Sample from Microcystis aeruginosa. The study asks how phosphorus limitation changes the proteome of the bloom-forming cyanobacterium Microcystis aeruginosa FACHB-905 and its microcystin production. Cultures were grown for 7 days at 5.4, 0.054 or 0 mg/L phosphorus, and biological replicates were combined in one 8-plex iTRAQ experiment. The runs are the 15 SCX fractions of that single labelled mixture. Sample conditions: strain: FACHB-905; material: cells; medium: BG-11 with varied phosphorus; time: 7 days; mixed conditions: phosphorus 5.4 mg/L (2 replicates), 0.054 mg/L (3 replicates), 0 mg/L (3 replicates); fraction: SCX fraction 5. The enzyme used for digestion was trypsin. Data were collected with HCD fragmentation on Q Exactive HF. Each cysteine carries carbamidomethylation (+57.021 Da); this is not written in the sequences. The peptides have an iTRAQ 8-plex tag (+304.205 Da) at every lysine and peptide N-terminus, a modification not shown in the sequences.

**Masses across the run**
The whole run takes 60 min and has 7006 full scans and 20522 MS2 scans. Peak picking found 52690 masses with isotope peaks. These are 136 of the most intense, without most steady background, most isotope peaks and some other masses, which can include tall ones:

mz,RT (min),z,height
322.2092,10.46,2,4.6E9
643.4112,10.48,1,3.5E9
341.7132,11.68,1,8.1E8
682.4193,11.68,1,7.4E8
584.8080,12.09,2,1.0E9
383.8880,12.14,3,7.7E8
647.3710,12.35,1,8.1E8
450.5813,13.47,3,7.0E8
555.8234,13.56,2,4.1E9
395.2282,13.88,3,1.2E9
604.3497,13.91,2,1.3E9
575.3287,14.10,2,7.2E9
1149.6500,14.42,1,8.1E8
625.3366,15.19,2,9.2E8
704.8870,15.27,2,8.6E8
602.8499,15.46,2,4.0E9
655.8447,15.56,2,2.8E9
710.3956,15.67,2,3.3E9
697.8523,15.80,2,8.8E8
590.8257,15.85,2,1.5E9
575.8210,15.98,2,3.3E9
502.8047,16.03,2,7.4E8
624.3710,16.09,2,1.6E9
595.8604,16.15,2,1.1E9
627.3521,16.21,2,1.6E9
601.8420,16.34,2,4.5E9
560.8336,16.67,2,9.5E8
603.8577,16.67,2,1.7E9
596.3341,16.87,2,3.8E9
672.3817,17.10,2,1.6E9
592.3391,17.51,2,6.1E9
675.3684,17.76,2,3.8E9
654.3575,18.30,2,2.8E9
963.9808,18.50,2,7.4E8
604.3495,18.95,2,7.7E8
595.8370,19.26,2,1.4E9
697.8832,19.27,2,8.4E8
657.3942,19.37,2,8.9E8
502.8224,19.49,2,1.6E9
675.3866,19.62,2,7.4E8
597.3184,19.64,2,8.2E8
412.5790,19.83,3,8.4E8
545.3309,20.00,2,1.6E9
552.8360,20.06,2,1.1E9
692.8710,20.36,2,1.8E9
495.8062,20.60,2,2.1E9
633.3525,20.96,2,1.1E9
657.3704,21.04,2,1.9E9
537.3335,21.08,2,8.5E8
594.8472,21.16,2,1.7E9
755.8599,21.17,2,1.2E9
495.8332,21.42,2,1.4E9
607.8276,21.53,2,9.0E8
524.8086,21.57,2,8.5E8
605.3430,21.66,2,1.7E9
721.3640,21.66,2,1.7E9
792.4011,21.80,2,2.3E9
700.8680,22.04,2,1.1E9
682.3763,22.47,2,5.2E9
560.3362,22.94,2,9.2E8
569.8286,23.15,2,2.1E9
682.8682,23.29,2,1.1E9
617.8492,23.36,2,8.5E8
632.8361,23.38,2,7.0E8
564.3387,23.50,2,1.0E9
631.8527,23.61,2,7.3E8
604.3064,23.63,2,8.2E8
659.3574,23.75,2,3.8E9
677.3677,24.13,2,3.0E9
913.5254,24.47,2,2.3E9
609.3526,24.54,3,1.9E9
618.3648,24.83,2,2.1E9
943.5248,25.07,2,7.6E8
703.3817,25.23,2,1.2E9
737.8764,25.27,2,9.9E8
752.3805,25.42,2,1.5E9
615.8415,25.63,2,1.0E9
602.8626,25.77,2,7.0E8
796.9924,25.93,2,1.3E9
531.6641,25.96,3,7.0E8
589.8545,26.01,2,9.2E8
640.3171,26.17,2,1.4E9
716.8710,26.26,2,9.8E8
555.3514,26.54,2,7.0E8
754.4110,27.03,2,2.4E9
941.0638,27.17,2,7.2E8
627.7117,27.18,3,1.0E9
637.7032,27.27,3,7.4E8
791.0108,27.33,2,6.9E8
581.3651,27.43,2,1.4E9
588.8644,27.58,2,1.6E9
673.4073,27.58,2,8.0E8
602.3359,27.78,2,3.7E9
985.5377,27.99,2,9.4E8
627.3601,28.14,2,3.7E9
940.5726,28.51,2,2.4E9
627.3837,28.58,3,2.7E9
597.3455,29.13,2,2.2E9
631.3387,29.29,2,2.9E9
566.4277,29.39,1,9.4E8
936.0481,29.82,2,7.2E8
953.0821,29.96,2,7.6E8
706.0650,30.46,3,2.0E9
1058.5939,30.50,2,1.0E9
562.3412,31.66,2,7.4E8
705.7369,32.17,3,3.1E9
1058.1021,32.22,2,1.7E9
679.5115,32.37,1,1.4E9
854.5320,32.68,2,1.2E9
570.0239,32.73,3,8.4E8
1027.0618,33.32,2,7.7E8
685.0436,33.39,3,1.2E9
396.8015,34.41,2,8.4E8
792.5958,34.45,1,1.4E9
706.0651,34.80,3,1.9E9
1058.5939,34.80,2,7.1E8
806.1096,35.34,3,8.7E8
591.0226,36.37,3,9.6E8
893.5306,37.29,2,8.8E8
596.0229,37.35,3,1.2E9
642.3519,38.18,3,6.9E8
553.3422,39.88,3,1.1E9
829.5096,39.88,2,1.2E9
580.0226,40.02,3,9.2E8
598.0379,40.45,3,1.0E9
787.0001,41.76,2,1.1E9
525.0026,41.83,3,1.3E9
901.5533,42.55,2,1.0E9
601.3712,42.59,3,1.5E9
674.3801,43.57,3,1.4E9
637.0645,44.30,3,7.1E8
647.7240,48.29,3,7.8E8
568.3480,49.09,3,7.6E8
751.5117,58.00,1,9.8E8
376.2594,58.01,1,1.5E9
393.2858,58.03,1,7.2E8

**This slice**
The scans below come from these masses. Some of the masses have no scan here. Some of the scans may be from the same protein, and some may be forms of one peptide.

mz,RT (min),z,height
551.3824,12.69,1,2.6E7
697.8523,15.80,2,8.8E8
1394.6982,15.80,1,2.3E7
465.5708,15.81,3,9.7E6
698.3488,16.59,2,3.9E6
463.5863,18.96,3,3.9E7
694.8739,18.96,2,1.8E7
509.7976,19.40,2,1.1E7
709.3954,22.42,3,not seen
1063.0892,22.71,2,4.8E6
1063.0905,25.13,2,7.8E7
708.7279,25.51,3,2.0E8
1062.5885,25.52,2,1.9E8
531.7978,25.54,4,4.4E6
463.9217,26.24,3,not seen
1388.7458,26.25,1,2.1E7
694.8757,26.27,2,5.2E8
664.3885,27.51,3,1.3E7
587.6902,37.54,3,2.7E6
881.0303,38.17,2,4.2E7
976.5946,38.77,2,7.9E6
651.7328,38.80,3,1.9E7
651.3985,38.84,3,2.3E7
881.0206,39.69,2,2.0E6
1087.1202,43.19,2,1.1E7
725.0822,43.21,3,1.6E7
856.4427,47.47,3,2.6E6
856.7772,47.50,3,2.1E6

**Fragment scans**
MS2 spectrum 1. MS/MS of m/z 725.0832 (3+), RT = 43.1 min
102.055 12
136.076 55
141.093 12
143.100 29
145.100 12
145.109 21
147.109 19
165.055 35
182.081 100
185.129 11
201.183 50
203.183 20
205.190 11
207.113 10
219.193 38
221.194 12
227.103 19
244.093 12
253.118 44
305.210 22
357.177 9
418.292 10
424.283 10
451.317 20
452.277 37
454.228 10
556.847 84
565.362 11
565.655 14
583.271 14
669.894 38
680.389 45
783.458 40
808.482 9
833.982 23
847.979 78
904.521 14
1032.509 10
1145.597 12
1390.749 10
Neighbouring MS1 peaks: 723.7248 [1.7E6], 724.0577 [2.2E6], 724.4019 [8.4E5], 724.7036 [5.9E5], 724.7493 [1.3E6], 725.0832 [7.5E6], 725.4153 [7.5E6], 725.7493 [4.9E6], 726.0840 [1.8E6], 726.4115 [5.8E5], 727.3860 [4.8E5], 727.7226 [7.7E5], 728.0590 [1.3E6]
Annotated peaks: [(182.081, "y1 +Y"), (253.118, "y2 +A"), (452.277, "b1 +F"), (565.362, "b2 +L"), (680.389, "b3 +D"), (556.847, "b4++ +K"), (669.894, "b6++ +PE"), (783.458, "b8++ +LN"), (847.979, "b9++ +E"), (904.521, "b10++ +L"), (424.283, "a1"), (185.129, "internal-IA"), (227.103, "internal-PE"), (244.093, "internal-NE"), (357.177, "internal-ELN"), (454.228, "internal-PELN"), (583.271, "internal-PELNE"), (102.055, "immonium E"), (136.076, "immonium Y"), (305.210, "cleaved tag")]
First choice: FLDKPELNELIAY
Certainty: confident, 99%

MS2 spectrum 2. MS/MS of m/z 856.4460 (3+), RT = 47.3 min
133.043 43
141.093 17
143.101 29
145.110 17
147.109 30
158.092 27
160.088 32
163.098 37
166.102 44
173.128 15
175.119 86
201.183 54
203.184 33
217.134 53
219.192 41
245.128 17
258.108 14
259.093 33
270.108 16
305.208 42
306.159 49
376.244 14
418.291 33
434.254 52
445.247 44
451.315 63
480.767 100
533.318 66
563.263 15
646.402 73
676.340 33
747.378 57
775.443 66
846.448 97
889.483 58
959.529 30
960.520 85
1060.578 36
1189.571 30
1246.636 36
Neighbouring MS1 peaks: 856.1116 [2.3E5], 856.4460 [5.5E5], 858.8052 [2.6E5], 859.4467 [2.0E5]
Annotated peaks: [(175.119, "y1 +R"), (306.159, "y2 +M"), (563.263, "y4 +QE"), (676.340, "y5 +L"), (747.378, "y6 +A"), (846.448, "y7 +V"), (959.529, "y8 +I"), (1060.578, "y9 +T"), (1246.636, "y11 +DA"), (434.254, "b1 +E"), (533.318, "b2 +V"), (646.402, "b3 +L"), (775.443, "b4 +E"), (889.483, "b5 +N"), (960.520, "b6 +A"), (158.092, "y1-NH3"), (1189.571, "b8-H2O"), (258.108, "internal-QE"), (133.043, "immonium C(cam)")]
First choice: EVLENACSIDATIVALQEMR isolated at M+1
Certainty: confident, 99%

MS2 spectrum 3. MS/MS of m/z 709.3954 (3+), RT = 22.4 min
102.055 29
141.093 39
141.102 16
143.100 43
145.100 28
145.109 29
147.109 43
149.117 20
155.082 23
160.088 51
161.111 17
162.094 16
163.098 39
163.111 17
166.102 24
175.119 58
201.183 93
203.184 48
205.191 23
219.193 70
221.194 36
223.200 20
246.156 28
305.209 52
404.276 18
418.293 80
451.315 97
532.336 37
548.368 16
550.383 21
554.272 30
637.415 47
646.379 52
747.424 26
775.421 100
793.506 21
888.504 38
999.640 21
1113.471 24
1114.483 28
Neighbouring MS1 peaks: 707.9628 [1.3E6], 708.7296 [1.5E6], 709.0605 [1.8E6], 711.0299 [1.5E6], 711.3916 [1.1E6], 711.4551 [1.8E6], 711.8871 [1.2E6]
Annotated peaks: [(451.315, "y1 +K"), (550.383, "y2 +V"), (637.415, "y3 +S"), (793.506, "y5 +GV"), (418.293, "b1 +L"), (532.336, "b2 +N"), (646.379, "b3 +N"), (775.421, "b4 +E"), (888.504, "b5 +L"), (747.424, "a4"), (102.055, "immonium E"), (305.209, "cleaved tag")]
First choice: LNNELPGSSN[Deamidated]GVSVK isolated at M+2
Certainty: probable, 90%

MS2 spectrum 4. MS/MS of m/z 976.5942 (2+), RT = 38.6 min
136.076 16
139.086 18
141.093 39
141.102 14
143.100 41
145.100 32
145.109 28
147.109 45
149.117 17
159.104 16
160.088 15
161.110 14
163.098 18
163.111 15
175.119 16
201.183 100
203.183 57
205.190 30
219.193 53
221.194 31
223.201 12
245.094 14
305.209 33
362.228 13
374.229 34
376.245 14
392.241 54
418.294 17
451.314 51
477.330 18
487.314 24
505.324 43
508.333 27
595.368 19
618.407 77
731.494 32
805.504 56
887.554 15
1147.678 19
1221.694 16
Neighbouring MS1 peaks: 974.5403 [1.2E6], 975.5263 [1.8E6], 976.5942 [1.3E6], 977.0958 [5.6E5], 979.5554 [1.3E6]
Annotated peaks: [(451.314, "y1 +K"), (508.333, "y2 +G"), (595.368, "y3 +S"), (805.504, "y5 +PL"), (1221.694, "y9"), (392.241, "b1 +S"), (505.324, "b2 +I"), (618.407, "b3 +L"), (731.494, "b4 +I"), (1147.678, "b8"), (487.314, "b2-H2O"), (887.554, "b6-H2O"), (477.330, "a2"), (305.209, "cleaved tag")]
First choice: SILISSLEPLSGK
Certainty: confident, 99%

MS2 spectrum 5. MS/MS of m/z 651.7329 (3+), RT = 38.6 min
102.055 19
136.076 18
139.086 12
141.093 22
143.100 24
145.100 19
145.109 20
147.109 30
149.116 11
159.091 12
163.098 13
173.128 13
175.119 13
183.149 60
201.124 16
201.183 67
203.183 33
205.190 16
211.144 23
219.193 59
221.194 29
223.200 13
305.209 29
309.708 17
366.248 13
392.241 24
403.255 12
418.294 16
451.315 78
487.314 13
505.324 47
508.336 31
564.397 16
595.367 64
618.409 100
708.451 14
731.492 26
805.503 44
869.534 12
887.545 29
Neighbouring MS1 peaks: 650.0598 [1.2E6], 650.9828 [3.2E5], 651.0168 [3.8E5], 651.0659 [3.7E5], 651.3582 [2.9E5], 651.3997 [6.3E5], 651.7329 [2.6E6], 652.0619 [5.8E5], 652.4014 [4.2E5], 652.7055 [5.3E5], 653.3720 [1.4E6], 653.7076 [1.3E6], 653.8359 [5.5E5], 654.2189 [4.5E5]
Annotated peaks: [(451.315, "y1 +K"), (508.336, "y2 +G"), (595.367, "y3 +S"), (708.451, "y4 +L"), (805.503, "y5 +P"), (403.255, "y5++"), (392.241, "b1 +S"), (505.324, "b2 +I"), (618.409, "b3 +L"), (731.492, "b4 +I"), (487.314, "b2-H2O"), (887.545, "b6-H2O"), (173.128, "internal-IS-CO"), (183.149, "internal-PL-CO"), (201.124, "internal-IS"), (211.144, "internal-PL"), (102.055, "immonium E"), (305.209, "cleaved tag")]
First choice: SILISSLEPLSGK isolated at M+1
Certainty: confident, 99%

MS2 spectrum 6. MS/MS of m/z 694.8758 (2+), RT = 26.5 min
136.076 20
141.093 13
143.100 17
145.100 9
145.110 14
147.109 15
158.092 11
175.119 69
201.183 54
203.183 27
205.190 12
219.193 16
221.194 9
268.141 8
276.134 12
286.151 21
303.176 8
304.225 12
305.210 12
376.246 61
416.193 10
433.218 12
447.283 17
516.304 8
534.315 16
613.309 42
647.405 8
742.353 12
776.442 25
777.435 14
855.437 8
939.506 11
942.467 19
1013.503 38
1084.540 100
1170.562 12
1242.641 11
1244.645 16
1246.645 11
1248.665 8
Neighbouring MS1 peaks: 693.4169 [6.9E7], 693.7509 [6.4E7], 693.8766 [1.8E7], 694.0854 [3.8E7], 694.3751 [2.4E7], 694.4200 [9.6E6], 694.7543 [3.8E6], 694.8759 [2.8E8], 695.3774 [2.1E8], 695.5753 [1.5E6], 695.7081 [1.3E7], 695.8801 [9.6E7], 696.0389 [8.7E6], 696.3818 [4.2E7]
Annotated peaks: [(175.119, "y1 +R"), (303.176, "y2 +Q"), (613.309, "y4 +YF"), (742.353, "y5 +E"), (855.437, "y6 +I"), (942.467, "y7 +S"), (1013.503, "y8 +A"), (376.246, "b1 +A"), (447.283, "b2 +A"), (534.315, "b3 +S"), (647.405, "b4 +I"), (776.442, "b5 +E"), (939.506, "b6 +Y"), (158.092, "y1-NH3"), (286.151, "y2-NH3"), (433.218, "y3-NH3"), (516.304, "b3-H2O"), (276.134, "internal-FQ"), (136.076, "immonium Y"), (305.210, "cleaved tag")]
First choice: AASIEYFQR
Certainty: confident, 99%

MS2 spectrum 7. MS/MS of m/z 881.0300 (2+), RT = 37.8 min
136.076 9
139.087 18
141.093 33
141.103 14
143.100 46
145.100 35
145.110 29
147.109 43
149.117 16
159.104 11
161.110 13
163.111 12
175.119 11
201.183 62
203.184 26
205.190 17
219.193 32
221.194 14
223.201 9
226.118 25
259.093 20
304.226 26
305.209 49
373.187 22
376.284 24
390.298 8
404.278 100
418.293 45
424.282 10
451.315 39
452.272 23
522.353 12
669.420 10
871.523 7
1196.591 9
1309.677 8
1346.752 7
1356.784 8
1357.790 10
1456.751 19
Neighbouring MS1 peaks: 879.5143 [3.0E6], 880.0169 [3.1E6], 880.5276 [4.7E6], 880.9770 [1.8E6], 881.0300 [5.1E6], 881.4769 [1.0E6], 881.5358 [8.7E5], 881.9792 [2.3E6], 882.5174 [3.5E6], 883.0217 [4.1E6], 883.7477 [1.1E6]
Annotated peaks: [(451.315, "y1 +K"), (522.353, "y2 +A"), (669.420, "y3 +F"), (871.523, "y5 +TT"), (1356.784, "y9"), (404.278, "b1 +V"), (376.284, "a1"), (373.187, "internal-PQF"), (305.209, "cleaved tag"), (1357.790, "y9 isotope")]
First choice: VPQFITTFAK isolated at M+1
Certainty: confident, 99%

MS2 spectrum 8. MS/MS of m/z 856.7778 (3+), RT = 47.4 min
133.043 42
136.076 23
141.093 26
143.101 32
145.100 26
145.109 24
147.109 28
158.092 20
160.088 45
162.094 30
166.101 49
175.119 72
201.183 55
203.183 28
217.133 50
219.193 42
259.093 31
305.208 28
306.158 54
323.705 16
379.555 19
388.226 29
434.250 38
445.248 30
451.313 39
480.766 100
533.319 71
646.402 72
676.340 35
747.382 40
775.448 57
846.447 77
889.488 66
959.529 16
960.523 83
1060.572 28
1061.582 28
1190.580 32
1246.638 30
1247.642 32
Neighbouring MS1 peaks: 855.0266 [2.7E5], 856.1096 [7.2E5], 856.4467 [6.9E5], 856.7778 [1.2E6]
Annotated peaks: [(175.119, "y1 +R"), (306.158, "y2 +M"), (676.340, "y5 +LQE"), (747.382, "y6 +A"), (846.447, "y7 +V"), (959.529, "y8 +I"), (1060.572, "y9 +T"), (1246.638, "y11 +DA"), (434.250, "b1 +E"), (533.319, "b2 +V"), (646.402, "b3 +L"), (775.448, "b4 +E"), (889.488, "b5 +N"), (960.523, "b6 +A"), (158.092, "y1-NH3"), (133.043, "immonium C(cam)"), (305.208, "cleaved tag"), (1061.582, "y9 isotope"), (1247.642, "y11 isotope")]
First choice: EVLENACSIDATIVALQEMR isolated at M+2
Certainty: confident, 99%

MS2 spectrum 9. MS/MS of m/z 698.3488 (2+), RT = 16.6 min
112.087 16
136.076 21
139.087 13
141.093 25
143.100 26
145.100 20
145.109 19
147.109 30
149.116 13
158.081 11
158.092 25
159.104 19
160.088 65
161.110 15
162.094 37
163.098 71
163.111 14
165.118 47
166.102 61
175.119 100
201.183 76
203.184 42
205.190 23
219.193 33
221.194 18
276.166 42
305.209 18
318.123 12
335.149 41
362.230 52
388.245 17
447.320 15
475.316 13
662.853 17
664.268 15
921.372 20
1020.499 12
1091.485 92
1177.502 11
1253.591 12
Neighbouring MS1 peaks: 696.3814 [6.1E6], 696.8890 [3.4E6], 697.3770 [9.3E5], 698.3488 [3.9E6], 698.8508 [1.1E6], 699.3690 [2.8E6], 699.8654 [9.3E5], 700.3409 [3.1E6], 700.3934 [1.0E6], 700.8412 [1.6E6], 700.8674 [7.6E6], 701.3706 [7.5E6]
Annotated peaks: [(175.119, "y1 +R"), (335.149, "y2 +C"), (664.268, "y5 +AQ[Deamidated]E"), (921.372, "y8 +GAE"), (362.230, "b1 +G"), (475.316, "b2 +L"), (158.092, "y1-NH3"), (318.123, "y2-NH3"), (447.320, "a2"), (112.087, "immonium R-NH3")]
First choice: GLGAEAQ[Deamidated]ECR
Certainty: probable, 90%

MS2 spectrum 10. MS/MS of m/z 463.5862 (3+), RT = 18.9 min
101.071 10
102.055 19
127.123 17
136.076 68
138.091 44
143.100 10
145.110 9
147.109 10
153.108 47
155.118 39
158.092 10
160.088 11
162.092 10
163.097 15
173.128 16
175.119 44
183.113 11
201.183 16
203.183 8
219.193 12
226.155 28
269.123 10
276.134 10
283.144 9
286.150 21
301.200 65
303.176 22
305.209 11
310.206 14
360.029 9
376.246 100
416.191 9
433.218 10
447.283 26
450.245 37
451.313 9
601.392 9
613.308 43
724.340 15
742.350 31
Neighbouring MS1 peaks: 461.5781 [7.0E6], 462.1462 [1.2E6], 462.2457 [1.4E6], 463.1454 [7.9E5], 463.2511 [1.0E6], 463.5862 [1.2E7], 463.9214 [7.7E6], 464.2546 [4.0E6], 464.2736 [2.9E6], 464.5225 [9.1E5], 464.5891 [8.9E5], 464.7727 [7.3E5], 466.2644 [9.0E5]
The same neutral mass as scan 6, in a different charge state, but 8 min earlier. Shared peaks include scan 6's b1, b2, y1, y2, y4 and y5.
Annotated peaks: [(175.119, "y1 +R"), (303.176, "y2 +Q"), (450.245, "y3 +F"), (613.308, "y4 +Y"), (742.350, "y5 +E"), (376.246, "b1 +A"), (447.283, "b2 +A"), (158.092, "y1-NH3"), (286.150, "y2-NH3"), (433.218, "y3-NH3"), (724.340, "y5-H2O"), (276.134, "internal-FQ"), (101.071, "immonium Q"), (102.055, "immonium E"), (136.076, "immonium Y")]
First choice: AASIEYFQR
Certainty: confident, 99%

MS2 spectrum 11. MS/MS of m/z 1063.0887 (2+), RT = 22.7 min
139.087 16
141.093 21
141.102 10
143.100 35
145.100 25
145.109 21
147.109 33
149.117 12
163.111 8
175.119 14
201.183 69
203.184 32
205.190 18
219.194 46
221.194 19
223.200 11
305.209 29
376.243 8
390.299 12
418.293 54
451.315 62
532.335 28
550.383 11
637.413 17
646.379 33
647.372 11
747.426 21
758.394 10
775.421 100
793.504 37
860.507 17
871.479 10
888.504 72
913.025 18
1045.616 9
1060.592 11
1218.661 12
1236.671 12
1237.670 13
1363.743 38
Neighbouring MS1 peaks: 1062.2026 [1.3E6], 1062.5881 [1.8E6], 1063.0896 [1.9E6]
Annotated peaks: [(451.315, "y1 +K"), (550.383, "y2 +V"), (637.413, "y3 +S"), (793.504, "y5 +GV"), (1236.671, "y10"), (418.293, "b1 +L"), (532.335, "b2 +N"), (646.379, "b3 +N"), (775.421, "b4 +E"), (888.504, "b5 +L"), (1218.661, "y10-H2O"), (758.394, "b4-NH3"), (871.479, "b5-NH3"), (390.299, "a1"), (747.426, "a4"), (860.507, "a5"), (305.209, "cleaved tag"), (1237.670, "y10 isotope")]
First choice: LNNELPGSSN[Deamidated]GVSVK isolated at M+1
Certainty: probable, 90%

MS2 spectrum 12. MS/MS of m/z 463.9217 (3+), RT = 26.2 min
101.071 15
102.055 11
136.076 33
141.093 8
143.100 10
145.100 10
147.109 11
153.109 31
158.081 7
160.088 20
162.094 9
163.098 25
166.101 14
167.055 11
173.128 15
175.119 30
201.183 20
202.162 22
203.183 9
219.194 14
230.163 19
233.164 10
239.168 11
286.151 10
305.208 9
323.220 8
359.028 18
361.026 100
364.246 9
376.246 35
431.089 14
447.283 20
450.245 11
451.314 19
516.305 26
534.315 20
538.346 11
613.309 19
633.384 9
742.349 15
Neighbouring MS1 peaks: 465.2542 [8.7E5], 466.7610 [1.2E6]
Annotated peaks: [(175.119, "y1 +R"), (450.245, "y3 +FQ"), (613.309, "y4 +Y"), (742.349, "y5 +E"), (376.246, "b1 +A"), (447.283, "b2 +A"), (534.315, "b3 +S"), (286.151, "y2-NH3"), (516.305, "b3-H2O"), (101.071, "immonium Q"), (102.055, "immonium E"), (136.076, "immonium Y")]
First choice: AASIEYFQR isolated at M+1
Certainty: confident, 99%

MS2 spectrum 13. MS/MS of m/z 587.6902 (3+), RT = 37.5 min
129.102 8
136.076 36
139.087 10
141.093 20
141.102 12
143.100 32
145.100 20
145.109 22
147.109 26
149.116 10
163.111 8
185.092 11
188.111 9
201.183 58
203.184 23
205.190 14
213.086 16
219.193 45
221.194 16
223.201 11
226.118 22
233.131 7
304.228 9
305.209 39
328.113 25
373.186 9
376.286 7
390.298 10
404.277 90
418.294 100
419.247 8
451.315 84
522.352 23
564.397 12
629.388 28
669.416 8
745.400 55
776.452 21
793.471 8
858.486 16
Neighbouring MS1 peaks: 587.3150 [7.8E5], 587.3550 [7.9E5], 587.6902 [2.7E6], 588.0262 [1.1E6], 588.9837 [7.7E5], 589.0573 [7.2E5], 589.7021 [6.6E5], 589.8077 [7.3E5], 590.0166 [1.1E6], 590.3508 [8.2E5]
Annotated peaks: [(451.315, "y1 +K"), (522.352, "y2 +A"), (669.416, "y3 +F"), (404.277, "b1 +V"), (629.388, "b3 +PQ"), (776.452, "b4 +F"), (376.286, "a1"), (373.186, "internal-PQF"), (305.209, "cleaved tag")]
First choice: VPQFITTFAK isolated at M+1
Certainty: confident, 99%

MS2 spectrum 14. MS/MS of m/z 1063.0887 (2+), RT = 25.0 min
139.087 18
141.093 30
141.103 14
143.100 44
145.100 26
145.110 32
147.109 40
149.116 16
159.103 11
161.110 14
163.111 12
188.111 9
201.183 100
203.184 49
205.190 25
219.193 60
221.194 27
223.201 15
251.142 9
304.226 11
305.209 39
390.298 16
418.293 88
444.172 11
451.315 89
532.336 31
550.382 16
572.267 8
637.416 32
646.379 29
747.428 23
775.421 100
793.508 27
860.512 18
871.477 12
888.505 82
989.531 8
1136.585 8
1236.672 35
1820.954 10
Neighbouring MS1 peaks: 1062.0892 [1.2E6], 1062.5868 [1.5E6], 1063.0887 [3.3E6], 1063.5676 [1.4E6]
Annotated peaks: [(451.315, "y1 +K"), (550.382, "y2 +V"), (637.416, "y3 +S"), (793.508, "y5 +GV"), (1236.672, "y10"), (418.293, "b1 +L"), (532.336, "b2 +N"), (646.379, "b3 +N"), (775.421, "b4 +E"), (888.505, "b5 +L"), (871.477, "b5-NH3"), (390.298, "a1"), (747.428, "a4"), (860.512, "a5"), (444.172, "internal-PGSSN[Deamidated]"), (305.209, "cleaved tag")]
First choice: LNNELPGSSN[Deamidated]GVSVK isolated at M+1
Certainty: probable, 90%

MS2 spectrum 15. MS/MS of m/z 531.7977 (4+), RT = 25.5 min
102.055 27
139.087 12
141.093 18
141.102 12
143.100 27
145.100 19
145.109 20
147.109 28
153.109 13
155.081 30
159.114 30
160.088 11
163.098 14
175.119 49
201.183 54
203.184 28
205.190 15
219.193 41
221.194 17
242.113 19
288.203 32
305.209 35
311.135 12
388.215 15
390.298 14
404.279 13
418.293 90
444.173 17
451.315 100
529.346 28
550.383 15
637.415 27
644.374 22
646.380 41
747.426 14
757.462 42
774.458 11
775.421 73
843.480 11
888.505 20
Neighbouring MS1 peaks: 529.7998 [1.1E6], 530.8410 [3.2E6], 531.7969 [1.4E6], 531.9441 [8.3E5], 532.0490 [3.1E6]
Annotated peaks: [(451.315, "y1 +K"), (550.383, "y2 +V"), (637.415, "y3 +S"), (418.293, "b1 +L"), (646.380, "b3 +NN"), (775.421, "b4 +E"), (888.505, "b5 +L"), (390.298, "a1"), (747.426, "a4"), (242.113, "internal-PGS"), (444.173, "internal-PGSSN[Deamidated]"), (102.055, "immonium E"), (305.209, "cleaved tag")]
First choice: LNNELPGSSN[Deamidated]GVSVK
Certainty: probable, 90%

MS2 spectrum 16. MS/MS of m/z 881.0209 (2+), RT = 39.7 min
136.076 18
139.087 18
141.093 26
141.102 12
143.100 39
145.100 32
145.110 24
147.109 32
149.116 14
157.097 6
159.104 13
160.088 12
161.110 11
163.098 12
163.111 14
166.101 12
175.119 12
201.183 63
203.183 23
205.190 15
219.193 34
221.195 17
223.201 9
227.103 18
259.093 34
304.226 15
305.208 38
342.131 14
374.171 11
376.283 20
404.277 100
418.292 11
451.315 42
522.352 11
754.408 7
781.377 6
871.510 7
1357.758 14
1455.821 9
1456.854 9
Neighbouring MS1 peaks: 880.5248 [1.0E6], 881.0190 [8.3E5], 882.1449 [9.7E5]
Annotated peaks: [(451.315, "y1 +K"), (522.352, "y2 +A"), (871.510, "y5 +TTF"), (1357.758, "y9"), (404.277, "b1 +V"), (376.283, "a1"), (374.171, "internal-PQ[Deamidated]F"), (305.208, "cleaved tag")]
First choice: VPQ[Deamidated]FITTFAK
Certainty: possible, 60%

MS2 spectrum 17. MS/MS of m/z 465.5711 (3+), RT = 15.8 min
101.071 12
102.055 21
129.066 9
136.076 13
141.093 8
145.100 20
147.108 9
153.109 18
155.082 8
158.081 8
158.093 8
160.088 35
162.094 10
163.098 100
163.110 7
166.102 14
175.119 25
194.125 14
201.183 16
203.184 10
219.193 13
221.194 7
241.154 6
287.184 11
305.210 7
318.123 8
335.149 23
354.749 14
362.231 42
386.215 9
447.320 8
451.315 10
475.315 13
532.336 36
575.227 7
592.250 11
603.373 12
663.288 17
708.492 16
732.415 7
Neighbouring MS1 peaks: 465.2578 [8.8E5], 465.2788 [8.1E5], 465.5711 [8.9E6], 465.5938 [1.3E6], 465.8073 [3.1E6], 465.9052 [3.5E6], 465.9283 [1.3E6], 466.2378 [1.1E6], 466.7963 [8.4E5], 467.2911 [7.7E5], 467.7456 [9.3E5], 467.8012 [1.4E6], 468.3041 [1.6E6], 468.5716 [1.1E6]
Relative to scan 9, the neutral mass is about 0.99 Da lighter. The peaks in common include that scan's b1, b2, y1 and y2. Moved by the same mass: that scan's y5 to 663.288.
Annotated peaks: [(175.119, "y1 +R"), (335.149, "y2 +C"), (592.250, "y4 +QE"), (663.288, "y5 +A"), (362.231, "b1 +G"), (475.315, "b2 +L"), (532.336, "b3 +G"), (603.373, "b4 +A"), (732.415, "b5 +E"), (158.093, "y1-NH3"), (318.123, "y2-NH3"), (575.227, "y4-NH3"), (447.320, "a2"), (101.071, "immonium Q"), (102.055, "immonium E"), (305.210, "cleaved tag")]
First choice: GLGAEAQECR
Certainty: confident, 99%

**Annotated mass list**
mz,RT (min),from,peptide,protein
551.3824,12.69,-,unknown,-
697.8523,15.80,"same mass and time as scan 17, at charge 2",GLGAEAQECR,apcE
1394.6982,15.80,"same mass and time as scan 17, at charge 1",GLGAEAQECR,apcE
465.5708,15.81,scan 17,GLGAEAQECR,apcE
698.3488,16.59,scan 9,GLGAEAQ[Deamidated]ECR,apcE
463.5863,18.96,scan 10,AASIEYFQR,apcE
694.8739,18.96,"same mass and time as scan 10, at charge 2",AASIEYFQR,apcE
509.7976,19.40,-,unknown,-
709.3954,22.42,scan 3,LNNELPGSSN[Deamidated]GVSVK isolated at M+2,apcE
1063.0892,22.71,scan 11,LNNELPGSSN[Deamidated]GVSVK isolated at M+1,apcE
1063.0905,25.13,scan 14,LNNELPGSSN[Deamidated]GVSVK isolated at M+1,apcE
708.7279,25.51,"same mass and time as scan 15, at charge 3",LNNELPGSSN[Deamidated]GVSVK,apcE
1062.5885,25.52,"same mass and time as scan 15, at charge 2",LNNELPGSSN[Deamidated]GVSVK,apcE
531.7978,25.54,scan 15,LNNELPGSSN[Deamidated]GVSVK,apcE
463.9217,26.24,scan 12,AASIEYFQR isolated at M+1,apcE
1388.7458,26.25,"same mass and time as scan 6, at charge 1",AASIEYFQR,apcE
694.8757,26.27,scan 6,AASIEYFQR,apcE
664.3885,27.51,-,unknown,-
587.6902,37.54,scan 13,VPQFITTFAK isolated at M+1,apcE
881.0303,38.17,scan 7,VPQFITTFAK isolated at M+1,apcE
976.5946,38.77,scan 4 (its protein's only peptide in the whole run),SILISSLEPLSGK,DRTGG domain-containing protein (B0JU78) (rests on one peptide)
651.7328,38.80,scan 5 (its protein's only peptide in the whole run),SILISSLEPLSGK isolated at M+1,DRTGG domain-containing protein (B0JU78) (rests on one peptide)
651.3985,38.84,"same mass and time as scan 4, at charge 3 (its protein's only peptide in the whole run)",SILISSLEPLSGK,DRTGG domain-containing protein (B0JU78) (rests on one peptide)
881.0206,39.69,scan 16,VPQ[Deamidated]FITTFAK (uncertain),"apcE, if the peptide is right"
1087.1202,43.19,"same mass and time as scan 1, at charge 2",FLDKPELNELIAY,apcE
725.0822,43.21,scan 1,FLDKPELNELIAY,apcE
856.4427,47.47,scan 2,EVLENACSIDATIVALQEMR isolated at M+1,apcE
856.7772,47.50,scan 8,EVLENACSIDATIVALQEMR isolated at M+2,apcE

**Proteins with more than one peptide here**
- Scans 1, 2, 3, 6, 7, 8, 9, 10, 11, 12, 13, 14, 15 and 17: 6 peptides of Phycobiliprotein ApcE (apcE, B0JW16). These scans cover residues 34-46, 192-220, 408-417, 435-444 and 523-537 of its 901 residues. Scan 16 may belong here too.